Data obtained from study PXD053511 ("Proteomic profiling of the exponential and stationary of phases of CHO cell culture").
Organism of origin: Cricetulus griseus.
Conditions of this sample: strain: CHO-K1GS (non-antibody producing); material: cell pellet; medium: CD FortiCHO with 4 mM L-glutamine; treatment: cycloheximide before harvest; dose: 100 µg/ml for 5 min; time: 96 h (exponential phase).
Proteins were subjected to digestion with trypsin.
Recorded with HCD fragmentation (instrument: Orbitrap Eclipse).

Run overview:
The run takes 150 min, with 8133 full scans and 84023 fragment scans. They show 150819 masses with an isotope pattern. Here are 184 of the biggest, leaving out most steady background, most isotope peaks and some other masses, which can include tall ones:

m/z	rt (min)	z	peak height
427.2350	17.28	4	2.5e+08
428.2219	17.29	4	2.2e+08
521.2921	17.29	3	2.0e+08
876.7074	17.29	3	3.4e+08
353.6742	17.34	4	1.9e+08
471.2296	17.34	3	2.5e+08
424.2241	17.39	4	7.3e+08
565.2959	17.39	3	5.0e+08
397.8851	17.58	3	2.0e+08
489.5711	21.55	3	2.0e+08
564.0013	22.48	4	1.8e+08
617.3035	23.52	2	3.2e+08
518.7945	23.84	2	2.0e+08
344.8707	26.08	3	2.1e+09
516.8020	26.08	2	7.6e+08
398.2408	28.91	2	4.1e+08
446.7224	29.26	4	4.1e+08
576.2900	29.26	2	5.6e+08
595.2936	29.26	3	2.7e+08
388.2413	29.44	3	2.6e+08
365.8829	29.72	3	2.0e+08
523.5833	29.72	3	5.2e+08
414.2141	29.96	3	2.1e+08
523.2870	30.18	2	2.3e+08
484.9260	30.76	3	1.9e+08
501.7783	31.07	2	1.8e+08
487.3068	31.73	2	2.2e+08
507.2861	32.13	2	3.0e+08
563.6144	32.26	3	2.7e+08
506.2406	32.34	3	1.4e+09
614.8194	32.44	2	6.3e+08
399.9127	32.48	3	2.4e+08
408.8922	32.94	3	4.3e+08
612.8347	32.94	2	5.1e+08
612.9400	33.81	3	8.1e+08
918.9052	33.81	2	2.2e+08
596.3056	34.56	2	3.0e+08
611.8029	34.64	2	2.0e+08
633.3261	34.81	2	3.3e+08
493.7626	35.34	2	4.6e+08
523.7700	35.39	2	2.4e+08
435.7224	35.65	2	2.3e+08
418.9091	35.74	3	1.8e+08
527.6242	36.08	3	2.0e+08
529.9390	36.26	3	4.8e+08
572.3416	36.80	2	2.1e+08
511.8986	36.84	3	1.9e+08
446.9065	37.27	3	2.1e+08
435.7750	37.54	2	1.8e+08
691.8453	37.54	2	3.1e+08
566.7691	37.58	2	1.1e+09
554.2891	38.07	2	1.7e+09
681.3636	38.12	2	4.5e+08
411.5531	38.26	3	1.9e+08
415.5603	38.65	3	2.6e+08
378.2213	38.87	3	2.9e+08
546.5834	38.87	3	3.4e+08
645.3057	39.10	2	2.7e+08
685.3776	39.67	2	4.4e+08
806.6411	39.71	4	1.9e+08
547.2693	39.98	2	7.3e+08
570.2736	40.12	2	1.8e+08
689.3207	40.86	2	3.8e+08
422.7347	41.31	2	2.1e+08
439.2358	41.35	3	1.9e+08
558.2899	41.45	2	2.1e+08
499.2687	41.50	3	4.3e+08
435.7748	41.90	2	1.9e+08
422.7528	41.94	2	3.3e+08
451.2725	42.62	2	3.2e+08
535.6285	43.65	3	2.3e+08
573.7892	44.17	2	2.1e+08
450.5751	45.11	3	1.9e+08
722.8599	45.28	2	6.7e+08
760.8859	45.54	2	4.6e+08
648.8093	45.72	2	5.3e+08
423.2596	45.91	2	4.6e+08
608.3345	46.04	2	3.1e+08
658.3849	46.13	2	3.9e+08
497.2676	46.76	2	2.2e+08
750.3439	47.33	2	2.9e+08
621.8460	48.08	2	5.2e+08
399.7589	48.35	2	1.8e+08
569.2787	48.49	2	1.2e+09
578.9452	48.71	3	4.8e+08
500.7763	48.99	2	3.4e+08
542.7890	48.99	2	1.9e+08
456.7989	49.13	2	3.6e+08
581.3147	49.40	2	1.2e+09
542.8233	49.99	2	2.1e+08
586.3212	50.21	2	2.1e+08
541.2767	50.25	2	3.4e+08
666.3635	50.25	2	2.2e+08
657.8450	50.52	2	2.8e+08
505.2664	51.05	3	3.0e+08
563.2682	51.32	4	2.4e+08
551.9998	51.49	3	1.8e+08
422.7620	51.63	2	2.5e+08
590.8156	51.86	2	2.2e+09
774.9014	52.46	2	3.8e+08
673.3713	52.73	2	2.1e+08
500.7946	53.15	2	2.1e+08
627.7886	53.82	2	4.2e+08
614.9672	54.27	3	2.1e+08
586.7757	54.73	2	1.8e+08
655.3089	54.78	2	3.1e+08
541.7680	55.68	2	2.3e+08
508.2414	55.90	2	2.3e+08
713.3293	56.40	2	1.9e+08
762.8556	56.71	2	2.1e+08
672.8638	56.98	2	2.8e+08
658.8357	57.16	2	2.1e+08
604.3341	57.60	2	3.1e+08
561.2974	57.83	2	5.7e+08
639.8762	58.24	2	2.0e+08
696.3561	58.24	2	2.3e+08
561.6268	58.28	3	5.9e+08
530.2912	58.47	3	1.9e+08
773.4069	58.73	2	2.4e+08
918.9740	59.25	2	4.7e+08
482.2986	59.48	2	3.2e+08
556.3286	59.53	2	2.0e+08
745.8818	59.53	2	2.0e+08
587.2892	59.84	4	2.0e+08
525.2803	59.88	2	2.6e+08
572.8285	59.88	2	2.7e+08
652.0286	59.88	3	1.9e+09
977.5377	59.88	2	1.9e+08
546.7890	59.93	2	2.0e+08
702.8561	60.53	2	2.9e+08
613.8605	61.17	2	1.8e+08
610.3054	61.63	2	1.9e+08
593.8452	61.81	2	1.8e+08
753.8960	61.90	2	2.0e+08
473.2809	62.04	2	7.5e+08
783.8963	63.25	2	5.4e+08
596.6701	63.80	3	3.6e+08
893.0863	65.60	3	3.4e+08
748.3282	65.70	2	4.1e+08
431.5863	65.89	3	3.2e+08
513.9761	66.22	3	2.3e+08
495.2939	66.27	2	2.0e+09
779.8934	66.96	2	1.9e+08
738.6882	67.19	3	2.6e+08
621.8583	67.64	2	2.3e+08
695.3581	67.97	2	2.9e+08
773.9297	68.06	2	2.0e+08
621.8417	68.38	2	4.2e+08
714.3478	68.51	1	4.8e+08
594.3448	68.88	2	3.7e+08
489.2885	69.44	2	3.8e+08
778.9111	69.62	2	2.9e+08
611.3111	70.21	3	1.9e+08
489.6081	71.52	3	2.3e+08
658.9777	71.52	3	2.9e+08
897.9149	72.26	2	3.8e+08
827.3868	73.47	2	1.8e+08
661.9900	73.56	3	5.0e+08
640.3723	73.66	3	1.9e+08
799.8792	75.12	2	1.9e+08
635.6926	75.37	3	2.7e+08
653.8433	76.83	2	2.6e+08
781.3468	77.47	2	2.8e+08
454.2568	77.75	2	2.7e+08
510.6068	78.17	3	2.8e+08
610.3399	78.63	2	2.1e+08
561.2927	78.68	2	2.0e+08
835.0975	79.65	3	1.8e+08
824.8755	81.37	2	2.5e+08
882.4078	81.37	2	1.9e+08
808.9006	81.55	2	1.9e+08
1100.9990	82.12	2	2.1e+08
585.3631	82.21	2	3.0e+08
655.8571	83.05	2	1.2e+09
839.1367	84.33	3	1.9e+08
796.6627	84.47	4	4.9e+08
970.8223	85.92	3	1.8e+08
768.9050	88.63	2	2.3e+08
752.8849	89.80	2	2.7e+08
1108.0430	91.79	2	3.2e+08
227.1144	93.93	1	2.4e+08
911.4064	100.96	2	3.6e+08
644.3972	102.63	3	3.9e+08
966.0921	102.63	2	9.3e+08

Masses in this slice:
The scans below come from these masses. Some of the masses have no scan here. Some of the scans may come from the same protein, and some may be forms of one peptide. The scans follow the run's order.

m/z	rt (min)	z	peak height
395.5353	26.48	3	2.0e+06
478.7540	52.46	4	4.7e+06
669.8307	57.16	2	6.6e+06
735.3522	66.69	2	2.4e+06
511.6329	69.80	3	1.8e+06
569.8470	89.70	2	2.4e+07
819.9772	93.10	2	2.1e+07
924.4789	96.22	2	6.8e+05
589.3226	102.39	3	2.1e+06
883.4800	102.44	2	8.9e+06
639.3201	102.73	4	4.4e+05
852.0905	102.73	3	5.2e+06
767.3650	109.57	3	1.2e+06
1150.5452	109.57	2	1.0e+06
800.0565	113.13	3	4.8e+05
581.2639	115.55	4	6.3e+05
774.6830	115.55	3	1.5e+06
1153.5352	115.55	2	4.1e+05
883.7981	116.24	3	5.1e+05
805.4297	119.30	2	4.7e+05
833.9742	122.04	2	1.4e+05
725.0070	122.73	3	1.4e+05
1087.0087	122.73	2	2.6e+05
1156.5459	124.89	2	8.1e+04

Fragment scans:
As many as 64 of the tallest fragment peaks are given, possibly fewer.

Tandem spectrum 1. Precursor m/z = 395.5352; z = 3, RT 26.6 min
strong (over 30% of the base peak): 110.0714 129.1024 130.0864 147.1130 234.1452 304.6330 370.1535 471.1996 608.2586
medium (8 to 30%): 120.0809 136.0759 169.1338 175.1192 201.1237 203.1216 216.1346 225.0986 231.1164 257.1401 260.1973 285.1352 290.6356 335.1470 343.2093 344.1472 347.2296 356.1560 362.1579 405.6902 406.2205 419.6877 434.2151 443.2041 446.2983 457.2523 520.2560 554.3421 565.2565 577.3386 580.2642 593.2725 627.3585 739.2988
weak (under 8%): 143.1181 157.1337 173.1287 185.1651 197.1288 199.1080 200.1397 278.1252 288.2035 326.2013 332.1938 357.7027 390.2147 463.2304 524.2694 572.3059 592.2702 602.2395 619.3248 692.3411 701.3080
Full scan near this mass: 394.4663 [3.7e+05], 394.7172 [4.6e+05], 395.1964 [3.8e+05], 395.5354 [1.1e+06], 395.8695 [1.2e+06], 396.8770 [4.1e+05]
Fragment annotation: 147.1130 -> y1 +K, 234.1452 -> y2 +S, 347.2296 -> y3 +I, 446.2983 -> y4 +V, 577.3386 -> y5 +M, 357.7027 -> y6²⁺ +H, 524.2694 -> y9²⁺ +FGE, 285.1352 -> b2 +HF, 471.1996 -> b4 +GE, 608.2586 -> b5 +H, 304.6330 -> b5²⁺, 739.2988 -> b6 +M, 370.1535 -> b6²⁺, 419.6877 -> b7²⁺ +V, 129.1024 -> y1-H2O, 130.0864 -> y1-NH3, 216.1346 -> y2-H2O, 257.1401 -> a2, 443.2041 -> a4, 580.2642 -> a5, 173.1287 -> IS-CO internal, 201.1237 -> IS internal, 203.1216 -> MV-CO internal, 231.1164 -> MV internal, 110.0714 -> imm. H, 120.0809 -> imm. F
Best candidate: HFGEHMVISK (prob. 99%)
Source protein: Myb-binding protein 1A isoform X3 (Mybbp1a, A0A9J7GDD4)

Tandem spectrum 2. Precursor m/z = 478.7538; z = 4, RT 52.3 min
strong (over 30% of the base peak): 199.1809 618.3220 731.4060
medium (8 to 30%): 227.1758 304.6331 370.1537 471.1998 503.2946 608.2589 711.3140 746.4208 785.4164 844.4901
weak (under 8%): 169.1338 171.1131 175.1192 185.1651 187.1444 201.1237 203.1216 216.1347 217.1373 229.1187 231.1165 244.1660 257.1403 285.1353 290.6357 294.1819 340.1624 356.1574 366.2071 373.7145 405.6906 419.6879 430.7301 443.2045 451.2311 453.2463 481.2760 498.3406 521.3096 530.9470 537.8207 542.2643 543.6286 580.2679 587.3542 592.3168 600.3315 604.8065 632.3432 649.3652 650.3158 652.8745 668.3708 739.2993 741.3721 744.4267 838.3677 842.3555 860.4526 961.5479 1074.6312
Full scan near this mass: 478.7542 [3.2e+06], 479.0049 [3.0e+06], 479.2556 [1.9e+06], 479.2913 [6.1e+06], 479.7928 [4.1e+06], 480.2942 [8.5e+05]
Relative to scan 1, this peptide measures about 727.40 Da heavier. The peaks in common include scan 1's b2, b4, b5, b5²⁺, b6, b6²⁺ and b7²⁺. Moved by the same mass: that scan's y2 to 961.5479 (y8 here), y3 to 1074.6312 (y9 here).
Fragment annotation: 294.1819 -> y2 +FK, 521.3096 -> y4 +NL, 649.3652 -> y5 +Q, 746.4208 -> y6 +P, 373.7145 -> y6²⁺, 961.5479 -> y8 +SK, 481.2760 -> y8²⁺, 1074.6312 -> y9 +I, 537.8207 -> y9²⁺, 587.3542 -> y10²⁺ +V, 652.8745 -> y11²⁺ +M, 592.3168 -> y15³⁺, 285.1353 -> b2 +HF, 471.1998 -> b4 +GE, 608.2589 -> b5 +H, 304.6331 -> b5²⁺, 739.2993 -> b6 +M, 370.1537 -> b6²⁺, 838.3677 -> b7 +V, 419.6879 -> b7²⁺, 632.3432 -> y5-NH3, 257.1403 -> a2, 443.2045 -> a4, 580.2679 -> a5, 340.1624 -> PQN internal, 453.2463 -> PQNL internal
Best candidate: HFGEHMVISKPQNLFK (prob. 99%)
Source protein: Myb-binding protein 1A isoform X3 (Mybbp1a, A0A9J7GDD4)
Another precursor seems to contribute: ILIDSIQR, 2+, precursor 479.29. Ions: 175.1192 -> y1, 227.1758 -> b2, 503.2946 -> y4, 618.3220 -> y5, 731.4060 -> y6, 844.4901 -> y7

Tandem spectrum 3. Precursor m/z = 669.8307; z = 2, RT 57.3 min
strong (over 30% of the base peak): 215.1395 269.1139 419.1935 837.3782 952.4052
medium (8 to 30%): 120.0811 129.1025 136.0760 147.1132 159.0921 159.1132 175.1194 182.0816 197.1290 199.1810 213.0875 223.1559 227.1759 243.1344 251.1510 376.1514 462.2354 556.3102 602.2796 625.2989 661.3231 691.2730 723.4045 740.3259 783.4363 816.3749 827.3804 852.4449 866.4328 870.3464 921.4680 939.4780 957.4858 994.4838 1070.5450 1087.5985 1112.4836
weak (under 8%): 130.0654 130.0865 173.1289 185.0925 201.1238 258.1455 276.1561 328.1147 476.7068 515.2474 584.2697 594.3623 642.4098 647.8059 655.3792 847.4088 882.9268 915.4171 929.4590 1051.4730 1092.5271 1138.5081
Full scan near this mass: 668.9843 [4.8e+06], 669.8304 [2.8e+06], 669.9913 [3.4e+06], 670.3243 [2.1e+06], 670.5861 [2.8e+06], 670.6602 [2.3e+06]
Fragment annotation: 182.0816 -> y1 +Y, 269.1139 -> y2 +S, 870.3464 -> y7, 1112.4836 -> y9 +NK, 227.1759 -> b2 +LL, 1070.5450 -> b9, 199.1810 -> a2, 661.3231 -> parent-NH3²⁺, 136.0760 -> imm. Y, 159.0921 -> imm. W
Best candidate: LLNKPC(+57.02)WSASY (prob. 60%)
Source protein: Myb-binding protein 1A isoform X3 (Mybbp1a, A0A9J7GDD4), if the peptide is right

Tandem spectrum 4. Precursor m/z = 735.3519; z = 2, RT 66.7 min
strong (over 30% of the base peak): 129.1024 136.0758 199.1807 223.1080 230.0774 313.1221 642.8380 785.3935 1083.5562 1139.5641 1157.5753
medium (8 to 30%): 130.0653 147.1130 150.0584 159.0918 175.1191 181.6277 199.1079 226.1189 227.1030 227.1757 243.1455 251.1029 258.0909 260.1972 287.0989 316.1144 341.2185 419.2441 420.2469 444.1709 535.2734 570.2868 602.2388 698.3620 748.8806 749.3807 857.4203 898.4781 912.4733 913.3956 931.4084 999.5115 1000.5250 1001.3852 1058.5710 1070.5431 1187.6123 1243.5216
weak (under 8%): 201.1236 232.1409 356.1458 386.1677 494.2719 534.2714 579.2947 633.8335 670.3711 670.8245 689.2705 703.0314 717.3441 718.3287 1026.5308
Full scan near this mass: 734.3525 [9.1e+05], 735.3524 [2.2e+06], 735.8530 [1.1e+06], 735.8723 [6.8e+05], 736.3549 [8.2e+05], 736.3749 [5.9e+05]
Fragment annotation: 150.0584 -> y1 +M, 313.1221 -> y2 +Y, 1001.3852 -> y8, 1243.5216 -> y10 +NK, 227.1757 -> b2 +LL, 341.2185 -> b3 +N, 912.4733 -> b7, 999.5115 -> b8 +S, 1070.5431 -> b9 +A, 1157.5753 -> b10 +S, 579.2947 -> b10²⁺, 1139.5641 -> b10-H2O, 570.2868 -> b10-H2O²⁺, 199.1807 -> a2, 444.1709 -> PC(+57.02)W internal, 602.2388 -> PC(+57.02)WSA internal, 689.2705 -> PC(+57.02)WSAS internal, 136.0758 -> imm. Y, 159.0918 -> imm. W
Best candidate: LLNKPC(+57.02)WSASYM (prob. 99%)
Source protein: Myb-binding protein 1A isoform X3 (Mybbp1a, A0A9J7GDD4)

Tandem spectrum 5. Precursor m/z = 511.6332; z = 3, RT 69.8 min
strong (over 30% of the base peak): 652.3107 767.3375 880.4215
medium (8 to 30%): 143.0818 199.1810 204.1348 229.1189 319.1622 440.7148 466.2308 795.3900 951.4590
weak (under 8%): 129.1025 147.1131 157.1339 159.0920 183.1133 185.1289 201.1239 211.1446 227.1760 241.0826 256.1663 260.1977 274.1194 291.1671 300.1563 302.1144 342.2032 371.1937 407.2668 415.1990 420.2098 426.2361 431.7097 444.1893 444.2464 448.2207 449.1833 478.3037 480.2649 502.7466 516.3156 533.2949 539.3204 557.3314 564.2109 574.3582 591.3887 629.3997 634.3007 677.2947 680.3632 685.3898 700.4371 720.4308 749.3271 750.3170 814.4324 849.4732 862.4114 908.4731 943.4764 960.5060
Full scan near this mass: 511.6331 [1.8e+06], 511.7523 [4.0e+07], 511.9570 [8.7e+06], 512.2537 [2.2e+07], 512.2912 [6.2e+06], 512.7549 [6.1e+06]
Fragment annotation: 516.3156 -> y4, 629.3997 -> y5 +L, 700.4371 -> y6 +A, 342.2032 -> y6-NH3²⁺
Best candidate: EHKLPEVALDLLR (prob. 90%)
Source protein: Myb-binding protein 1A isoform X3 (Mybbp1a, A0A9J7GDD4)
Another precursor seems to contribute: KVESLQEEIAFLK, 3+, precursor 511.96. Ions: 147.1131 -> y1, 260.1977 -> y2, 407.2668 -> y3, 444.2464 -> b4, 478.3037 -> y4, 557.3314 -> b5, 591.3887 -> y5, 685.3898 -> b6, 720.4308 -> y6, 814.4324 -> b7, 849.4732 -> y7, 943.4764 -> b8

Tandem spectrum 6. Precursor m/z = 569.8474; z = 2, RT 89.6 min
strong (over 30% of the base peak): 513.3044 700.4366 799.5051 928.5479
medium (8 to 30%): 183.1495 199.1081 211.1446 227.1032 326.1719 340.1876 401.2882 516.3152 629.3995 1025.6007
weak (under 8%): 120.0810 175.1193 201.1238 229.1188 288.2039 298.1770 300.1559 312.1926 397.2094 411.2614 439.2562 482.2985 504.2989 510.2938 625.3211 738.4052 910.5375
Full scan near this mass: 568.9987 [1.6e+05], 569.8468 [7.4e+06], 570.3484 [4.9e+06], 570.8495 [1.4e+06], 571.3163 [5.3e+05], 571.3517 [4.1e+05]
Compared with scan 5, the neutral mass is about 394.20 Da lighter. The peaks in common include scan 5's y4, y5 and y6.
Fragment annotation: 175.1193 -> y1 +R, 288.2039 -> y2 +L, 401.2882 -> y3 +L, 516.3152 -> y4 +D, 629.3995 -> y5 +L, 700.4366 -> y6 +A, 799.5051 -> y7 +V, 928.5479 -> y8 +E, 1025.6007 -> y9 +P, 513.3044 -> y9²⁺, 211.1446 -> b2 +LP, 340.1876 -> b3 +E, 439.2562 -> b4 +V, 510.2938 -> b5 +A, 738.4052 -> b7 +LD, 910.5375 -> y8-H2O, 504.2989 -> y9-H2O²⁺, 183.1495 -> a2, 312.1926 -> a3, 411.2614 -> a4, 482.2985 -> a5, 199.1081 -> PE-CO internal, 201.1238 -> EV-CO internal, 227.1032 -> PE internal, 229.1188 -> EV internal, 300.1559 -> EVA internal, 326.1719 -> PEV internal, 397.2094 -> PEVA internal, 625.3211 -> PEVALD internal
Best candidate: LPEVALDLLR (prob. 99%)
Source protein: Myb-binding protein 1A isoform X3 (Mybbp1a, A0A9J7GDD4)

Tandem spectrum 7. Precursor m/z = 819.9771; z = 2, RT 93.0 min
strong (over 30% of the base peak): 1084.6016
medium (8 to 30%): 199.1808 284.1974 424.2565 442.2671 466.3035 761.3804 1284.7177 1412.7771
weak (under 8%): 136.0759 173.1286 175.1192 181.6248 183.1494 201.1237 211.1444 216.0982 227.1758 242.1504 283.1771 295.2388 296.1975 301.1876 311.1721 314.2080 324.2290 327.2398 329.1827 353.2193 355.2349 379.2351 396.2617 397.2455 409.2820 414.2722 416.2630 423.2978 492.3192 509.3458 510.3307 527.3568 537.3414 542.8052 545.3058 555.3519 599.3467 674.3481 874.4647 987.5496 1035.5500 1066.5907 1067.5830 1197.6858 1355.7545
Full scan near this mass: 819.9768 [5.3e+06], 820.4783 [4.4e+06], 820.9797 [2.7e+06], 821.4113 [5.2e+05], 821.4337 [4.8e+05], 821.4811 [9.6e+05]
Fragment annotation: 175.1192 -> y1 +R, 416.2630 -> y3 +QL, 545.3058 -> y4 +E, 674.3481 -> y5 +E, 761.3804 -> y6 +S, 874.4647 -> y7 +L, 987.5496 -> y8 +L, 1084.6016 -> y9 +P, 542.8052 -> y9²⁺, 1197.6858 -> y10 +L, 599.3467 -> y10²⁺, 1284.7177 -> y11 +S, 1355.7545 -> y12 +A, 1412.7771 -> y13 +G, 227.1758 -> b2 +LL, 284.1974 -> b3 +G, 355.2349 -> b4 +A, 442.2671 -> b5 +S, 555.3519 -> b6 +L, 1066.5907 -> y9-H2O, 1067.5830 -> y9-NH3, 424.2565 -> b5-H2O, 537.3414 -> b6-H2O, 199.1808 -> a2, 327.2398 -> a4, 414.2722 -> a5, 527.3568 -> a6, 173.1286 -> SL-CO internal, 183.1494 -> LP-CO internal, 201.1237 -> SL internal, 211.1444 -> LP internal, 216.0982 -> GAS internal, 242.1504 -> QL internal, 296.1975 -> LLS-H2O internal, 314.2080 -> LLS internal, 324.2290 -> LPL internal, 329.1827 -> LGAS internal
Best candidate: LLGASLPLLSEEQLR (prob. 99%)
Source protein: Myb-binding protein 1A isoform X3 (Mybbp1a, A0A9J7GDD4)

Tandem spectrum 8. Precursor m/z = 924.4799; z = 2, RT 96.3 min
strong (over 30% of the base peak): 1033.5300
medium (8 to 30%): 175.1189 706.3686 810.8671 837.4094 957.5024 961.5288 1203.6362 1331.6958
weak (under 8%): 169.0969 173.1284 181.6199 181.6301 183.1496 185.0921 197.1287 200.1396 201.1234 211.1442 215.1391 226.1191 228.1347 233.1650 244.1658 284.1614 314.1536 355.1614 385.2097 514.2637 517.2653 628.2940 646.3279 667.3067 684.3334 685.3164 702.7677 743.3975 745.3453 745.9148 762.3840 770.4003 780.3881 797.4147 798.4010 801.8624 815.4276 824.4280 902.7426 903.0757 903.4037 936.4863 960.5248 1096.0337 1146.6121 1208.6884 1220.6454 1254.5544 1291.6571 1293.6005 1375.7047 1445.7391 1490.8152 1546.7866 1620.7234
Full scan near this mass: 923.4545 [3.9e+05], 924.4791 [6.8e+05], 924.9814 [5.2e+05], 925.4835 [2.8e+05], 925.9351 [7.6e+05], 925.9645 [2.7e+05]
Fragment annotation: 175.1189 -> y1 +R, 706.3686 -> y5, 837.4094 -> y6 +M, 936.4863 -> y7 +V, 1033.5300 -> y8 +P, 1146.6121 -> y9 +L, 1203.6362 -> y10 +G, 1331.6958 -> y11 +Q, 1445.7391 -> y12 +N, 1546.7866 -> y13 +T, 517.2653 -> b5, 815.4276 -> b8 +QGL, 284.1614 -> b3-H2O, 385.2097 -> b4-H2O, 628.2940 -> b6-NH3, 684.3334 -> b7-H2O, 685.3164 -> b7-NH3, 797.4147 -> b8-H2O, 798.4010 -> b8-NH3, 173.1284 -> SI-CO internal, 183.1496 -> LP-CO internal, 197.1287 -> PV internal, 201.1234 -> SI internal, 211.1442 -> LP internal, 215.1391 -> IT internal
Best candidate: TSITNQGLPVMPTFWR (prob. 98%)
Source protein: Myb-binding protein 1A isoform X3 (Mybbp1a, A0A9J7GDD4)

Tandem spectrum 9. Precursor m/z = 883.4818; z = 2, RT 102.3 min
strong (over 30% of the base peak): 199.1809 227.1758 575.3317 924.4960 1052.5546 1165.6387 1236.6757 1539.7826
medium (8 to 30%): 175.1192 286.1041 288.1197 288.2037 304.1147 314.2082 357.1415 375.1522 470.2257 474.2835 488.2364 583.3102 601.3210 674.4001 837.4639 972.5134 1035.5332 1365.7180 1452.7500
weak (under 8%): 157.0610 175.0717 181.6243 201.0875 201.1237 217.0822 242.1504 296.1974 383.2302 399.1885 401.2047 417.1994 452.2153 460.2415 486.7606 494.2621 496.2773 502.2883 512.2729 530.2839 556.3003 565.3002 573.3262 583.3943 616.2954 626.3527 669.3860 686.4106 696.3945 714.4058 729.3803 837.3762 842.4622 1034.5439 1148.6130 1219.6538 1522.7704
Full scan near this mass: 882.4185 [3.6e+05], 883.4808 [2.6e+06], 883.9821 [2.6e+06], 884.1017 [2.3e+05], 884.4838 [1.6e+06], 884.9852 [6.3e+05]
Fragment annotation: 175.1192 -> y1 +R, 288.2037 -> y2 +L, 474.2835 -> y3 +W, 575.3317 -> y4 +T, 674.4001 -> y5 +V, 837.4639 -> y6 +Y, 924.4960 -> y7 +S, 1052.5546 -> y8 +Q, 1165.6387 -> y9 +L, 1236.6757 -> y10 +A, 1365.7180 -> y11 +E, 1452.7500 -> y12 +S, 1539.7826 -> y13 +S, 227.1758 -> b2 +LL, 314.2082 -> b3 +S, 530.2839 -> b5 +SE, 601.3210 -> b6 +A, 714.4058 -> b7 +L, 842.4622 -> b8 +Q, 1034.5439 -> y8-H2O, 1035.5332 -> y8-NH3, 1148.6130 -> y9-NH3, 1219.6538 -> y10-NH3, 1522.7704 -> y13-NH3, 296.1974 -> b3-H2O, 383.2302 -> b4-H2O, 512.2729 -> b5-H2O, 583.3102 -> b6-H2O, 696.3945 -> b7-H2O, 199.1809 -> a2, 502.2883 -> a5, 573.3262 -> a6, 686.4106 -> a7, 157.0610 -> SS-H2O internal, 175.0717 -> SS internal, 201.0875 -> EA internal, 201.1237 -> LS internal, 217.0822 -> SE internal, 242.1504 -> LQ internal, 286.1041 -> SSE-H2O internal, 288.1197 -> SEA internal, 304.1147 -> SSE internal, 375.1522 -> SSEA internal, 401.2047 -> SEAL internal, 417.1994 -> LSSE internal
Best candidate: LLSSEALQSYVTWLR (prob. 99%)
Source protein: Myb-binding protein 1A isoform X3 (Mybbp1a, A0A9J7GDD4)

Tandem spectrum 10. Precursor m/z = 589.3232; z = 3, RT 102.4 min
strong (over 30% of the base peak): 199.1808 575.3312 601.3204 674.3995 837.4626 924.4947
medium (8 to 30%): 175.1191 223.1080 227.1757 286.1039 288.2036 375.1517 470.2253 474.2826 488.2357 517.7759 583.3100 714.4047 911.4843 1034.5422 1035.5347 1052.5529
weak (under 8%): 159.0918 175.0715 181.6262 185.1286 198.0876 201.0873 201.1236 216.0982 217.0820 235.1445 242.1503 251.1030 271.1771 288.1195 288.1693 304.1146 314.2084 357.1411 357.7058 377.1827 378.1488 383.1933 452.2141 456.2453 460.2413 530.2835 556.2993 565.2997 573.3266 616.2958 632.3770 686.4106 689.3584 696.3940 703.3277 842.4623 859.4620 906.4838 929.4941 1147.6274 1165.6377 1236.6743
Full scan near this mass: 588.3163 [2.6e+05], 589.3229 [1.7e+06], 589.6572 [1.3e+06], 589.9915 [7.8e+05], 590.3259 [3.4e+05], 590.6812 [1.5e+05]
The same neutral mass as scan 9, at another charge and at about the same time. The peaks in common include that scan's y3, y4, y5, y6, y7, y8, y9 and y10.
Fragment annotation: 175.1191 -> y1 +R, 288.2036 -> y2 +L, 474.2826 -> y3 +W, 575.3312 -> y4 +T, 288.1693 -> y4²⁺, 674.3995 -> y5 +V, 837.4626 -> y6 +Y, 924.4947 -> y7 +S, 1052.5529 -> y8 +Q, 1165.6377 -> y9 +L, 1236.6743 -> y10 +A, 227.1757 -> b2 +LL, 314.2084 -> b3 +S, 530.2835 -> b5 +SE, 601.3204 -> b6 +A, 714.4047 -> b7 +L, 842.4623 -> b8 +Q, 929.4941 -> b9 +S, 271.1771 -> y2-NH3, 906.4838 -> y7-H2O, 1034.5422 -> y8-H2O, 1035.5347 -> y8-NH3, 517.7759 -> y8-H2O²⁺, 1147.6274 -> y9-H2O, 696.3940 -> b7-H2O, 911.4843 -> b9-H2O, 199.1808 -> a2, 573.3266 -> a6, 686.4106 -> a7, 175.0715 -> SS internal, 185.1286 -> AL internal, 198.0876 -> QS-H2O internal, 201.0873 -> EA internal, 201.1236 -> LS internal, 216.0982 -> QS internal, 217.0820 -> SE internal, 223.1080 -> SY-CO internal, 242.1503 -> LQ internal, 251.1030 -> SY internal, 286.1039 -> SSE-H2O internal, 288.1195 -> SEA internal, 304.1146 -> SSE internal, 375.1517 -> SSEA internal, 159.0918 -> imm. W
Best candidate: LLSSEALQSYVTWLR (prob. 99%)
Source protein: Myb-binding protein 1A isoform X3 (Mybbp1a, A0A9J7GDD4)

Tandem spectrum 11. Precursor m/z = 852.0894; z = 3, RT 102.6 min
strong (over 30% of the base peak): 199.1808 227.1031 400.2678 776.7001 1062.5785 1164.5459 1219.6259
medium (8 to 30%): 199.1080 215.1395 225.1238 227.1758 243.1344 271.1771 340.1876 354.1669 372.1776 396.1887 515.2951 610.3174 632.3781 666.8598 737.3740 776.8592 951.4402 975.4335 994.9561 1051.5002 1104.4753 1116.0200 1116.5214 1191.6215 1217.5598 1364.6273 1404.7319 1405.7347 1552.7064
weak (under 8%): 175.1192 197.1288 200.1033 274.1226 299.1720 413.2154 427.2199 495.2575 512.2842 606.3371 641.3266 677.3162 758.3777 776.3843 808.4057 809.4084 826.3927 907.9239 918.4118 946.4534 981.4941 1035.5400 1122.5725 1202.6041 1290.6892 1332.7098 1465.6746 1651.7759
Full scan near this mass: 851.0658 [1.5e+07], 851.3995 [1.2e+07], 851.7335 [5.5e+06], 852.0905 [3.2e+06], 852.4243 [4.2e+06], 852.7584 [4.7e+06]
Fragment annotation: 175.1192 -> y1 +R, 400.2678 -> y3 +PK, 515.2951 -> y4 +D, 758.3777 -> y6 +QD, 918.4118 -> y7 +C(+57.02), 975.4335 -> y8 +G, 1104.4753 -> y9 +E, 1217.5598 -> y10 +L, 1364.6273 -> y11 +F, 1465.6746 -> y12 +T, 1552.7064 -> y13 +S, 776.8592 -> y13²⁺, 1651.7759 -> y14 +V, 826.3927 -> y14²⁺, 907.9239 -> y15²⁺ +Y, 951.4402 -> y16²⁺ +S, 994.9561 -> y17²⁺ +S, 1051.5002 -> y18²⁺ +I, 1116.0200 -> y19²⁺ +E, 1164.5459 -> y20²⁺ +P, 776.7001 -> y20³⁺, 227.1758 -> b2 +II, 199.1808 -> a2, 340.1876 -> IPE internal, 427.2199 -> PEIS internal, 677.3162 -> PEISSY internal, 1116.5214 -> y19²⁺ M+1
Best candidate: IIPEISSYVSTFLEGC(+57.02)QDDPKR (prob. 99%)
Source protein: Myb-binding protein 1A isoform X3 (Mybbp1a, A0A9J7GDD4)
Another precursor seems to contribute: AAGVNVEPFWPGLFAK, 2+, precursor 851.95. Ions: 200.1033 -> b3, 299.1720 -> b4, 413.2154 -> b5, 512.2842 -> b6, 632.3781 -> y6, 641.3266 -> b7, 1062.5785 -> y9, 1191.6215 -> y10, 1290.6892 -> y11, 1404.7319 -> y12

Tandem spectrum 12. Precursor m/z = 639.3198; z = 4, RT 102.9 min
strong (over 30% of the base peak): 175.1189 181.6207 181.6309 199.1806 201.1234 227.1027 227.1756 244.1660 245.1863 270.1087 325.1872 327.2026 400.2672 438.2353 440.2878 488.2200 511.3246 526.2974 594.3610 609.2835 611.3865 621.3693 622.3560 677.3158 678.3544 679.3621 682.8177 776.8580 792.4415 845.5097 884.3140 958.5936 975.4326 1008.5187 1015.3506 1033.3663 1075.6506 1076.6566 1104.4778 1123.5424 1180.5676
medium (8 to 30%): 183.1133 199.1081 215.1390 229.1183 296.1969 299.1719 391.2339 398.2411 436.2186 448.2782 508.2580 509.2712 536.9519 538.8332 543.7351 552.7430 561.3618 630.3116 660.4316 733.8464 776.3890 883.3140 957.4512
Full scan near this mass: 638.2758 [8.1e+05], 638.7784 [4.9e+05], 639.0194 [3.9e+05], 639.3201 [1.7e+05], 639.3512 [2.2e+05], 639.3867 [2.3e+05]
Same neutral mass as scan 11, in a different charge state and at about the same time. Recurring here: scan 11's b2, y1, y3, y8, y9 and y13²⁺.
Fragment annotation: 175.1189 -> y1 +R, 400.2672 -> y3 +PK, 975.4326 -> y8, 488.2200 -> y8²⁺, 1104.4778 -> y9 +E, 552.7430 -> y9²⁺, 609.2835 -> y10²⁺ +L, 682.8177 -> y11²⁺ +F, 776.8580 -> y13²⁺ +ST, 227.1756 -> b2 +II, 543.7351 -> y9-H2O²⁺, 199.1806 -> a2, 677.3158 -> PEISSY internal
Best candidate: IIPEISSYVSTFLEGC(+57.02)QDDPKR (prob. 90%)
Source protein: Myb-binding protein 1A isoform X3 (Mybbp1a, A0A9J7GDD4)
Another precursor seems to contribute: EVLTGNDEVIGQVLSTLK, 3+, precursor 639.02. Ions: 229.1183 -> b2, 448.2782 -> y4, 561.3618 -> y5, 660.4316 -> y6, 845.5097 -> y8, 957.4512 -> b9, 958.5936 -> y9

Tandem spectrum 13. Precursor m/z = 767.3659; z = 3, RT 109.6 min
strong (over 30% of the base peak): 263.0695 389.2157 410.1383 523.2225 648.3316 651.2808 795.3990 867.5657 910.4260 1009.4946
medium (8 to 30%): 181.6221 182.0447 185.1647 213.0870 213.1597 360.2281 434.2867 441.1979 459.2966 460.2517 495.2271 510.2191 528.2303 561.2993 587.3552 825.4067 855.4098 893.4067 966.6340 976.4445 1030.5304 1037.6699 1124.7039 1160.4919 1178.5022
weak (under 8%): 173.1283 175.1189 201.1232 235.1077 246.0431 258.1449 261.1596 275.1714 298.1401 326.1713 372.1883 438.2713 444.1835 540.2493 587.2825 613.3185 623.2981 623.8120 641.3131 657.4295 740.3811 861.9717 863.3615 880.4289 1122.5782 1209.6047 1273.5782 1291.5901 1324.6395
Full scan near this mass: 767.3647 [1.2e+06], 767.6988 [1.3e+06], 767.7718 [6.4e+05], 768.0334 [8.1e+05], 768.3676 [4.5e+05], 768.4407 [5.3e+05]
Fragment annotation: 275.1714 -> y2 +QK, 389.2157 -> y3 +N, 460.2517 -> y4 +A, 561.2993 -> y5 +T, 648.3316 -> y6 +S, 795.3990 -> y7 +F, 910.4260 -> y8 +D, 1009.4946 -> y9 +V, 1122.5782 -> y10 +L, 1209.6047 -> y11 +S, 1324.6395 -> y12 +D, 825.4067 -> y15²⁺ +PDL, 263.0695 -> b2 +DM(+15.99), 410.1383 -> b3 +F, 523.2225 -> b4 +L, 651.2808 -> b5 +Q, 863.3615 -> b7 +PD, 976.4445 -> b8 +L, 1178.5022 -> b10 +DS, 1291.5901 -> b11 +L, 258.1449 -> y2-NH3, 372.1883 -> y3-NH3, 893.4067 -> y8-NH3, 880.4289 -> y16-H2O²⁺, 587.2825 -> b5-CH4SO, 1160.4919 -> b10-H2O, 1273.5782 -> b11-H2O, 495.2271 -> a4, 173.1283 -> SL-CO internal, 201.1232 -> SL internal, 213.0870 -> PD internal, 235.1077 -> FS internal, 261.1596 -> FL internal, 326.1713 -> PDL internal, 441.1979 -> PDLD internal, 528.2303 -> PDLDS internal, 641.3131 -> PDLDSL internal
Best candidate: DM(+15.99)FLQPDLDSLVDFSTANQK (prob. 99%)
Source protein: Myb-binding protein 1A isoform X3 (Mybbp1a, A0A9J7GDD4)
Another precursor seems to contribute: VIFVQGGGSGQFSAVPLNLIGLK, 3+, precursor 767.77. Ions: 213.1597 -> b2, 360.2281 -> b3, 459.2966 -> b4, 587.3552 -> b5, 657.4295 -> y6, 867.5657 -> y8, 966.6340 -> y9, 1030.5304 -> b11, 1037.6699 -> y10, 1124.7039 -> y11

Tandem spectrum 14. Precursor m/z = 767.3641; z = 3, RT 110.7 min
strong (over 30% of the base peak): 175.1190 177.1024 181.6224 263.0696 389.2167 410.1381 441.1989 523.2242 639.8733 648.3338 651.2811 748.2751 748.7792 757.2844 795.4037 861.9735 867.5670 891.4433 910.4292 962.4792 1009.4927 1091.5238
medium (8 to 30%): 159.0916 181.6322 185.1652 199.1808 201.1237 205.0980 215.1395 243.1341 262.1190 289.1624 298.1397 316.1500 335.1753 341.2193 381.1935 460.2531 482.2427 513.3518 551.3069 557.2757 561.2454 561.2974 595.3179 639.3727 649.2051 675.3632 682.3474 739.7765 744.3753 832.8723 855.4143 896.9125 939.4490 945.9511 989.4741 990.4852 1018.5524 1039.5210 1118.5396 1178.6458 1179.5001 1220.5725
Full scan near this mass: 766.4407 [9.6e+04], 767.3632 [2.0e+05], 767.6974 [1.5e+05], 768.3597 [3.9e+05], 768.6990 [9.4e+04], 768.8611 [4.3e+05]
Same precursor as scan 13. Shared peaks include that scan's b5, y3, y4, y5, y6, y7, y8 and y9.
Fragment annotation: 389.2167 -> y3 +NQK, 460.2531 -> y4 +A, 561.2974 -> y5 +T, 648.3338 -> y6 +S, 795.4037 -> y7 +F, 910.4292 -> y8 +D, 1009.4927 -> y9 +V, 263.0696 -> b2 +DM(+15.99), 410.1381 -> b3 +F, 523.2242 -> b4 +L, 651.2811 -> b5 +Q, 441.1989 -> PDLD internal
Best candidate: DM(+15.99)FLQPDLDSLVDFSTANQK (prob. 99%)
Source protein: Myb-binding protein 1A isoform X3 (Mybbp1a, A0A9J7GDD4)
Another precursor seems to contribute: SDLEEAFVYFMGK, 2+, precursor 768.36. Ions: 316.1500 -> b3, 335.1753 -> y3, 482.2427 -> y4, 744.3753 -> y6, 891.4433 -> y7, 962.4792 -> y8, 1091.5238 -> y9, 1220.5725 -> y10

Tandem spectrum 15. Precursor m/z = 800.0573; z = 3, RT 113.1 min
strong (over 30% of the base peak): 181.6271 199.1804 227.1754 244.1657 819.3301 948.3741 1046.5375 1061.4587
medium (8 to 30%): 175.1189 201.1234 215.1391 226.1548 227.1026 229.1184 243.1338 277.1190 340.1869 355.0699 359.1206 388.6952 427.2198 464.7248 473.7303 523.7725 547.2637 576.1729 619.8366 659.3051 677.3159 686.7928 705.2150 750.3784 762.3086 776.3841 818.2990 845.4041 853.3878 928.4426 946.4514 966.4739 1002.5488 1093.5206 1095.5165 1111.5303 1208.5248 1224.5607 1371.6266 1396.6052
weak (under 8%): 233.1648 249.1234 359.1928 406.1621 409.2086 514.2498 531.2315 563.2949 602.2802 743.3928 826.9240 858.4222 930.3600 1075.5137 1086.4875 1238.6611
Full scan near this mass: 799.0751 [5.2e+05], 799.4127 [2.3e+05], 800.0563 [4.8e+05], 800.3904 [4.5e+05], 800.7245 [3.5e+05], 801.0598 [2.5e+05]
Relative to scan 11, this peptide measures about 156.10 Da lighter. Shared peaks include scan 11's b2. Moved by the same mass: that scan's y3 to 244.1657 (y2 here), y4 to 359.1928 (y3 here), y6 to 602.2802 (y5 here), y7 to 762.3086 (y6 here), y8 to 819.3301 (y7 here).
Fragment annotation: 244.1657 -> y2 +PK, 359.1928 -> y3 +D, 602.2802 -> y5 +QD, 762.3086 -> y6 +C(+57.02), 819.3301 -> y7 +G, 948.3741 -> y8 +E, 1061.4587 -> y9 +L, 531.2315 -> y9²⁺, 1208.5248 -> y10 +F, 1396.6052 -> y12 +ST, 1086.4875 -> y19²⁺, 227.1754 -> b2 +II, 1002.5488 -> b9, 226.1548 -> y2-H2O, 930.3600 -> y8-H2O, 199.1804 -> a2, 201.1234 -> IS internal, 215.1391 -> EI-CO internal, 227.1026 -> PE internal, 243.1338 -> EI internal, 249.1234 -> TF internal, 340.1869 -> IPE internal, 359.1206 -> QDD internal, 427.2198 -> PEIS internal, 514.2498 -> PEISS internal, 677.3159 -> PEISSY internal
Best candidate: IIPEISSYVSTFLEGC(+57.02)QDDPK (prob. 99%)
Source protein: Myb-binding protein 1A isoform X3 (Mybbp1a, A0A9J7GDD4)
Another precursor seems to contribute: GHHVAQLDPLGILDADLDSSVPADIISSTDK, 4+, precursor 800.66. Ions: 743.3928 -> b7, 858.4222 -> b8, 1046.5375 -> y10, 1238.6611 -> b12

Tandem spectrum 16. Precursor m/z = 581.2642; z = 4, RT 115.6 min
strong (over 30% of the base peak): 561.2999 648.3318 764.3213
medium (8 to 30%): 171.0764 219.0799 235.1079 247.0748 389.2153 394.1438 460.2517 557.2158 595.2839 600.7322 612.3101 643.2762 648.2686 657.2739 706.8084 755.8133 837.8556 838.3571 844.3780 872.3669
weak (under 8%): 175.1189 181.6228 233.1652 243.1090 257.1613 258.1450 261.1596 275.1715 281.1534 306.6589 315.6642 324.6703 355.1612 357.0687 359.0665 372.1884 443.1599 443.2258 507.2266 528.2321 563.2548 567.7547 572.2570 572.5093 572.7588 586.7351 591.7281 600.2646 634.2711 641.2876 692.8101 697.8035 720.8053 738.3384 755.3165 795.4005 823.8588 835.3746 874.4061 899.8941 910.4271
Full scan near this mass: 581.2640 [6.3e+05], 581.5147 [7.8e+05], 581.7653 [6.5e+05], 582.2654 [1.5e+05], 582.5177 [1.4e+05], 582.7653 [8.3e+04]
Compared with scan 13, the neutral mass is about 21.95 Da heavier. Recurring here: that scan's y2, y3, y4, y5, y6, y7 and y8.
Fragment annotation: 275.1715 -> y2 +QK, 389.2153 -> y3 +N, 460.2517 -> y4 +A, 561.2999 -> y5 +T, 281.1534 -> y5²⁺, 648.3318 -> y6 +S, 324.6703 -> y6²⁺, 795.4005 -> y7 +F, 910.4271 -> y8 +D, 844.3780 -> y15²⁺, 247.0748 -> b2 +DM, 394.1438 -> b3 +F, 507.2266 -> b4 +L, 257.1613 -> y2-H2O, 258.1450 -> y2-NH3, 372.1884 -> y3-NH3, 443.2258 -> y4-NH3, 315.6642 -> y6-H2O²⁺, 835.3746 -> y15-H2O²⁺, 899.8941 -> y16-NH3²⁺, 219.0799 -> a2
Best candidate: DMFLQPDLDSLVDFSTANQK, carrying a calcium ion in place of two protons (+37.947 Da) at an undetermined site (prob. 90%)
Source protein: Myb-binding protein 1A isoform X3 (Mybbp1a, A0A9J7GDD4)

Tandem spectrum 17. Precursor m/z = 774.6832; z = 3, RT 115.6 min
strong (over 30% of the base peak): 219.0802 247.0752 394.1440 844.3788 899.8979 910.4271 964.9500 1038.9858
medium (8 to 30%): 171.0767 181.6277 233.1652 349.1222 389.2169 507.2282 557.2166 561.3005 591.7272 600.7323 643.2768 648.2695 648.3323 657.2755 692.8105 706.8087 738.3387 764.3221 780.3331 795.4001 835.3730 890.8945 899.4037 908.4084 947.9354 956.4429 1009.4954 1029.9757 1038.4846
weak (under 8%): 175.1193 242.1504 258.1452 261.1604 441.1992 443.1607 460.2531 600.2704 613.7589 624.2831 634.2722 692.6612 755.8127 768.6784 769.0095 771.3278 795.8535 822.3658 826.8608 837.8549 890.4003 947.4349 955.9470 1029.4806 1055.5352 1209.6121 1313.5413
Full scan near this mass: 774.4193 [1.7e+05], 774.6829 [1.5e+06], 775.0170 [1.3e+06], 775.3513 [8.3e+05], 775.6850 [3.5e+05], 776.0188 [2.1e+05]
Same neutral mass as scan 16, in a different charge state and at about the same time. The peaks in common include scan 16's b4, y3, y4, y5, y6, y7, y8 and y15²⁺.
Fragment annotation: 389.2169 -> y3 +NQK, 460.2531 -> y4 +A, 561.3005 -> y5 +T, 648.3323 -> y6 +S, 795.4001 -> y7 +F, 910.4271 -> y8 +D, 1009.4954 -> y9 +V, 1209.6121 -> y11 +SL, 795.8535 -> y14²⁺ +D(+37.95)LD, 844.3788 -> y15²⁺ +P, 908.4084 -> y16²⁺ +Q, 964.9500 -> y17²⁺ +L, 1038.4846 -> y18²⁺ +F, 692.6612 -> y18³⁺, 247.0752 -> b2 +DM, 394.1440 -> b3 +F, 507.2282 -> b4 +L, 1313.5413 -> b11, 258.1452 -> y2-NH3, 835.3730 -> y15-H2O²⁺, 899.4037 -> y16-H2O²⁺, 899.8979 -> y16-NH3²⁺, 955.9470 -> y17-H2O²⁺, 956.4429 -> y17-NH3²⁺, 1029.4806 -> y18-H2O²⁺, 1029.9757 -> y18-NH3²⁺, 219.0802 -> a2, 768.6784 -> parent-H2O³⁺, 769.0095 -> parent-NH3³⁺, 233.1652 -> FL-CO internal, 242.1504 -> LQ internal, 261.1604 -> FL internal, 1038.9858 -> y18²⁺ M+1
Best candidate: DMFLQPDLDSLVDFSTANQK with a calcium ion in place of two protons (+37.947 Da) (unlocalised) (prob. 90%)
Source protein: Myb-binding protein 1A isoform X3 (Mybbp1a, A0A9J7GDD4)

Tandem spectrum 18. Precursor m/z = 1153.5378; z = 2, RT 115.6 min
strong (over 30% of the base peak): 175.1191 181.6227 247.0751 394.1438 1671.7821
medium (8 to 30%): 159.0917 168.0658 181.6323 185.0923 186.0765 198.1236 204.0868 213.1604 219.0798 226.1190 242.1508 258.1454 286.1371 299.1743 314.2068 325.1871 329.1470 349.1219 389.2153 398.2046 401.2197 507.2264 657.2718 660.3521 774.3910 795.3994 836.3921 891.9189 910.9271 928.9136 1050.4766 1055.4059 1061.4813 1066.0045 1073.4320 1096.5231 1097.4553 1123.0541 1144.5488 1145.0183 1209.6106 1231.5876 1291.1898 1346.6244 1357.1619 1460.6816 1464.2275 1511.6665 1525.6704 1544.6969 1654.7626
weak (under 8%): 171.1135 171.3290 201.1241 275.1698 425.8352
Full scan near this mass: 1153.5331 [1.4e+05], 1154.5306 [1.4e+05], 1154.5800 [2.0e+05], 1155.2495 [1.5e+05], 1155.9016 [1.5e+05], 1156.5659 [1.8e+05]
Against scan 13, this peptide measures about 5.99 Da heavier. Shared peaks include that scan's y2, y3 and y7.
Fragment annotation: 275.1698 -> y2 +QK, 389.2153 -> y3 +N, 795.3994 -> y7, 1144.5488 -> y10 +LVD(+21.98), 1231.5876 -> y11 +S, 1346.6244 -> y12 +D, 1671.7821 -> y15 +PDL, 836.3921 -> y15²⁺, 247.0751 -> b2 +DM, 394.1438 -> b3 +F, 507.2264 -> b4 +L, 1511.6665 -> b13, 258.1454 -> y2-NH3, 1654.7626 -> y15-NH3, 891.9189 -> y16-NH3²⁺, 219.0798 -> a2, 1145.0183 -> parent-NH3²⁺, 198.1236 -> QP-CO internal, 201.1241 -> SL internal, 213.1604 -> LV internal, 226.1190 -> QP internal, 242.1508 -> LQ internal
Best candidate: DMFLQPDLDSLVDFSTANQK + a sodium ion in place of a proton (+21.982 Da) (site open) (prob. 90%)
Source protein: Myb-binding protein 1A isoform X3 (Mybbp1a, A0A9J7GDD4)

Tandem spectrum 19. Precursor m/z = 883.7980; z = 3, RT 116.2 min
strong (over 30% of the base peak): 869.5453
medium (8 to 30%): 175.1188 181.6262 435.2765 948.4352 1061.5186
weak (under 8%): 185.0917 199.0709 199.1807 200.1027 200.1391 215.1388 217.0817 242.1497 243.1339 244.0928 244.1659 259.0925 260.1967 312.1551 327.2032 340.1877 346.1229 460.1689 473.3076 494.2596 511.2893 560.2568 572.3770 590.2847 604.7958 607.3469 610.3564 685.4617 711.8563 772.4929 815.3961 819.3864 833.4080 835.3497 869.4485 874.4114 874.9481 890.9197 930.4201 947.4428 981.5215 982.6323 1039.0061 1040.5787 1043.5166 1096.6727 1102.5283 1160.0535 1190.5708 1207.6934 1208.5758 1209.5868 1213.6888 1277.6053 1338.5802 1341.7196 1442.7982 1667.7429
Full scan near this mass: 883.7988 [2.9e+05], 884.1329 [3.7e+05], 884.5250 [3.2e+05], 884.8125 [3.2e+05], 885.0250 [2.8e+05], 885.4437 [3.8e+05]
Fragment annotation: 260.1967 -> y2 +LK, 473.3076 -> y4 +NV, 572.3770 -> y5 +V, 685.4617 -> y6 +L, 772.4929 -> y7 +S, 869.5453 -> y8 +P, 435.2765 -> y8²⁺, 982.6323 -> y9 +I, 1096.6727 -> y10 +N, 243.1339 -> b2 +LE, 590.2847 -> b5 +SLM(+15.99), 833.4080 -> b8 +GSV, 948.4352 -> b9 +D, 1061.5186 -> b10 +L, 1667.7429 -> b15, 312.1551 -> b3-H2O, 815.3961 -> b8-H2O, 930.4201 -> b9-H2O, 1043.5166 -> b10-H2O, 1190.5708 -> b11-H2O, 1277.6053 -> b12-H2O, 215.1388 -> a2, 185.0917 -> PS internal, 199.0709 -> ES-H2O internal, 217.0817 -> ES internal, 244.0928 -> EN internal, 259.0925 -> EE internal, 327.2032 -> LVN internal, 346.1229 -> SEE internal, 460.1689 -> SEEN internal, 511.2893 -> PSLVN internal, 610.3564 -> PSLVNV internal
Best candidate: LESLM(+15.99)GSVDLFSEENIPSLVNVLK (prob. 99%)
Source protein: Myb-binding protein 1A isoform X3 (Mybbp1a, A0A9J7GDD4)

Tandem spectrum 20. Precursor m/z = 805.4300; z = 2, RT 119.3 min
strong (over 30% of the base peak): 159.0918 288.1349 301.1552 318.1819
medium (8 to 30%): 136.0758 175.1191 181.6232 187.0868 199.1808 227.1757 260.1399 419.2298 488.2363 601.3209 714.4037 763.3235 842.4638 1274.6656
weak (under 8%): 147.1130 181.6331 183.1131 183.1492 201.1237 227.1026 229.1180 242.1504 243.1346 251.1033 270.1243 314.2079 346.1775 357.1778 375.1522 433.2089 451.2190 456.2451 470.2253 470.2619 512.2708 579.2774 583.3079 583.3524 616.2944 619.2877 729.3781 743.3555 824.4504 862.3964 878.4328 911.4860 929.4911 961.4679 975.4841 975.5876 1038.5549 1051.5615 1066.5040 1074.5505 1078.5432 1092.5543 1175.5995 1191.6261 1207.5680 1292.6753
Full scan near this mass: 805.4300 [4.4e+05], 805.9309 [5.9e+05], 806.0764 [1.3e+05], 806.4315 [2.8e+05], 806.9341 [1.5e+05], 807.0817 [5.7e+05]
Compared with scan 10, the neutral mass is about 156.10 Da lighter. Recurring here: scan 10's b2, b3, b6, b7, b8 and b9. Shifted by that mass: that scan's y3 to 318.1819 (y2 here), y4 to 419.2298 (y3 here).
Fragment annotation: 318.1819 -> y2 +WL, 419.2298 -> y3 +T, 227.1757 -> b2 +LL, 314.2079 -> b3 +S, 601.3209 -> b6 +SEA, 714.4037 -> b7 +L, 842.4638 -> b8 +Q, 929.4911 -> b9 +S, 1092.5543 -> b10 +Y, 1191.6261 -> b11 +V, 1292.6753 -> b12 +T, 512.2708 -> b5-H2O, 583.3079 -> b6-H2O, 824.4504 -> b8-H2O, 911.4860 -> b9-H2O, 1074.5505 -> b10-H2O, 1274.6656 -> b12-H2O, 199.1808 -> a2, 183.1131 -> LS-H2O internal, 201.1237 -> LS internal, 242.1504 -> LQ internal, 251.1033 -> SY internal, 260.1399 -> TW-CO internal, 270.1243 -> TW-H2O internal, 288.1349 -> TW internal, 375.1522 -> SSEA internal, 451.2190 -> SYVT internal, 136.0758 -> imm. Y, 159.0918 -> imm. W
Best candidate: LLSSEALQSYVTWL (prob. 99%)
Source protein: Myb-binding protein 1A isoform X3 (Mybbp1a, A0A9J7GDD4)

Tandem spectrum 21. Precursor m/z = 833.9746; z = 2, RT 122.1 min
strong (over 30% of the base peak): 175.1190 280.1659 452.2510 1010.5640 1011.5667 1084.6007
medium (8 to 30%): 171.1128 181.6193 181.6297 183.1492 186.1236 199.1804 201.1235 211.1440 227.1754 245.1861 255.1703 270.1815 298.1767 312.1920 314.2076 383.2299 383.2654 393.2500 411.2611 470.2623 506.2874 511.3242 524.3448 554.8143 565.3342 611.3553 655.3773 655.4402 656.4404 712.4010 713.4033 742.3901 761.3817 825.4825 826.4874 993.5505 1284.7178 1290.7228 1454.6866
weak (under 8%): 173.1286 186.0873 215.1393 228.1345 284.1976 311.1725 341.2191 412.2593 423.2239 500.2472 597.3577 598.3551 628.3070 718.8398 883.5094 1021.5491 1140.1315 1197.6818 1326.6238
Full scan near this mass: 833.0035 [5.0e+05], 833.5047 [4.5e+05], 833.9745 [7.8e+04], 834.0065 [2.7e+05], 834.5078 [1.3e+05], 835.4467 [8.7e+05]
Against scan 7, the neutral mass is about 28.00 Da heavier. Recurring here: that scan's y1, y6, y9, y10 and y11. Shifted by that mass: that scan's b2 to 255.1703, b3 to 312.1920, b4 to 383.2299, b5 to 470.2623.
Fragment annotation: 175.1190 -> y1 +R, 761.3817 -> y6, 1084.6007 -> y9 +PLL, 1197.6818 -> y10 +L, 1284.7178 -> y11 +S, 255.1703 -> b2 +(+27.99)-LL, 312.1920 -> b3 +G, 383.2299 -> b4 +A, 470.2623 -> b5 +S, 452.2510 -> b5-H2O, 565.3342 -> b6-H2O, 227.1754 -> a2, 284.1976 -> a3, 280.1659 -> SLP-H2O internal, 298.1767 -> SLP internal, 314.2076 -> LLS internal, 411.2611 -> SLPL internal
Best candidate: (+27.99)-LLGASLPLLSEEQLR (prob. 85%)
Source protein: Myb-binding protein 1A isoform X3 (Mybbp1a, A0A9J7GDD4)

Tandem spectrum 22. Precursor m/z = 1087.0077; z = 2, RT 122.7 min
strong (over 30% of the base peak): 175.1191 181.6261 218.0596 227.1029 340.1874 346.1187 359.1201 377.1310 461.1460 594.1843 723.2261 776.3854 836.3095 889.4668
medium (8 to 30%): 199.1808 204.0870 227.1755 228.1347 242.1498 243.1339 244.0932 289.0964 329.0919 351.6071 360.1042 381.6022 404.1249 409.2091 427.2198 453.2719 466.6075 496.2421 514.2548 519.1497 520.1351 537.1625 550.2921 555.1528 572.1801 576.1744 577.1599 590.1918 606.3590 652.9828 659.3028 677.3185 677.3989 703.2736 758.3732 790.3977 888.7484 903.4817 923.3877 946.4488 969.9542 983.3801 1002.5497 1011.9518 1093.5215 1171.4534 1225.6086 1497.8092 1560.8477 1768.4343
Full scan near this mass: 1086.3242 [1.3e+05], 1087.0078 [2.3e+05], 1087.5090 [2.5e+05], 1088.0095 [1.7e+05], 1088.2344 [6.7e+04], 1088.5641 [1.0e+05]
Compared with scan 15, the neutral mass is about 225.15 Da lighter. Shared peaks include scan 15's b2 and b9. Moved by the same mass: scan 15's y5 to 377.1310 (y3 here), y6 to 537.1625 (y4 here), y7 to 594.1843 (y5 here), y8 to 723.2261 (y6 here), y9 to 836.3095 (y7 here).
Fragment annotation: 377.1310 -> y3 +QDD, 537.1625 -> y4 +C(+57.02), 594.1843 -> y5 +G, 723.2261 -> y6 +E, 836.3095 -> y7 +L, 983.3801 -> y8 +F, 1171.4534 -> y10 +ST, 227.1755 -> b2 +II, 453.2719 -> b4 +PE, 903.4817 -> b8, 1002.5497 -> b9 +V, 359.1201 -> y3-H2O, 360.1042 -> y3-NH3, 519.1497 -> y4-H2O, 520.1351 -> y4-NH3, 576.1744 -> y5-H2O, 577.1599 -> y5-NH3, 199.1808 -> a2, 340.1874 -> IPE internal, 346.1187 -> GC(+57.02)Q internal, 404.1249 -> C(+57.02)QD internal, 427.2198 -> PEIS internal, 461.1460 -> GC(+57.02)QD internal, 514.2548 -> PEISS internal, 677.3185 -> PEISSY internal
Best candidate: IIPEISSYVSTFLEGC(+57.02)QDD (prob. 99%)
Source protein: Myb-binding protein 1A isoform X3 (Mybbp1a, A0A9J7GDD4)

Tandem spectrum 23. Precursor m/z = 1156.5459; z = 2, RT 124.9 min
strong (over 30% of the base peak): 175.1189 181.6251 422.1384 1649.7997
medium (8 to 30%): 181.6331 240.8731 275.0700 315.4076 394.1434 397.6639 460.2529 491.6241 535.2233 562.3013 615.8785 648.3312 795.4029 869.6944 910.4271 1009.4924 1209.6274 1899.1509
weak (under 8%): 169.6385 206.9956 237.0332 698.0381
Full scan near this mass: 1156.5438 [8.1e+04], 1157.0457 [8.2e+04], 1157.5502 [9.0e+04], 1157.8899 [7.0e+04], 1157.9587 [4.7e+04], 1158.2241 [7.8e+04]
Against scan 16, the neutral mass is about 9.95 Da lighter. Recurring here: that scan's y4, y6, y7 and y8.
Fragment annotation: 460.2529 -> y4, 648.3312 -> y6 +ST, 795.4029 -> y7 +F, 910.4271 -> y8 +D, 1009.4924 -> y9 +V, 1649.7997 -> y15, 275.0700 -> b2 +(+27.99)-DM, 422.1384 -> b3 +F, 535.2233 -> b4 +L, 394.1434 -> a3
Best candidate: (+27.99)-DMFLQPDLDSLVDFSTANQK (prob. 85%)
Source protein: Myb-binding protein 1A isoform X3 (Mybbp1a, A0A9J7GDD4)

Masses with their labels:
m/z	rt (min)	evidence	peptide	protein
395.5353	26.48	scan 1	HFGEHMVISK	Mybbp1a
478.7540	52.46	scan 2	HFGEHMVISKPQNLFK	Mybbp1a
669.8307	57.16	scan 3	LLNKPC(+57.02)WSASY (uncertain)	Mybbp1a, if the peptide is right
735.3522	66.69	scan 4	LLNKPC(+57.02)WSASYM	Mybbp1a
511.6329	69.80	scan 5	EHKLPEVALDLLR	Mybbp1a
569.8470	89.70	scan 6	LPEVALDLLR	Mybbp1a
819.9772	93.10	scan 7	LLGASLPLLSEEQLR	Mybbp1a
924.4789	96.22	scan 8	TSITNQGLPVMPTFWR	Mybbp1a
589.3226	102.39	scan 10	LLSSEALQSYVTWLR	Mybbp1a
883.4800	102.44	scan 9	LLSSEALQSYVTWLR	Mybbp1a
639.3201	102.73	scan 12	IIPEISSYVSTFLEGC(+57.02)QDDPKR	Mybbp1a
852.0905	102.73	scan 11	IIPEISSYVSTFLEGC(+57.02)QDDPKR	Mybbp1a
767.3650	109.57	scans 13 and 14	DM(+15.99)FLQPDLDSLVDFSTANQK	Mybbp1a
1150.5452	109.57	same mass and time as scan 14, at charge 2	DM(+15.99)FLQPDLDSLVDFSTANQK	Mybbp1a
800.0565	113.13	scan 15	IIPEISSYVSTFLEGC(+57.02)QDDPK	Mybbp1a
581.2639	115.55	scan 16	DMFLQPDLDSLVDFSTANQK + a calcium ion in place of two protons (+37.947 Da) (site open)	Mybbp1a
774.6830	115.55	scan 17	DMFLQPDLDSLVDFSTANQK plus a calcium ion in place of two protons (+37.947 Da), site not determined	Mybbp1a
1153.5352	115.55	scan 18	DMFLQPDLDSLVDFSTANQK plus a sodium ion in place of a proton (+21.982 Da), site not determined	Mybbp1a
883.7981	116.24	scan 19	LESLM(+15.99)GSVDLFSEENIPSLVNVLK	Mybbp1a
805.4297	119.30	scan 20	LLSSEALQSYVTWL	Mybbp1a
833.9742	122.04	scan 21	(+27.99)-LLGASLPLLSEEQLR	Mybbp1a
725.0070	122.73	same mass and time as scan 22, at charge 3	IIPEISSYVSTFLEGC(+57.02)QDD	Mybbp1a
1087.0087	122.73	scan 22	IIPEISSYVSTFLEGC(+57.02)QDD	Mybbp1a
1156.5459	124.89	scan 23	(+27.99)-DMFLQPDLDSLVDFSTANQK	Mybbp1a

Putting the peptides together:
- Scans 1, 2, 4, 5, 6, 7, 8, 9, 10, 11, 12, 13, 14, 15, 16, 17, 18, 19, 20, 21, 22 and 23: 14 peptides of Myb-binding protein 1A isoform X3 (Mybbp1a, A0A9J7GDD4). These scans cover residues 228-251, 260-272, 292-303, 307-321, 331-368, 377-392 and 396-430 of its 1347 residues. Scan 3 may belong here too.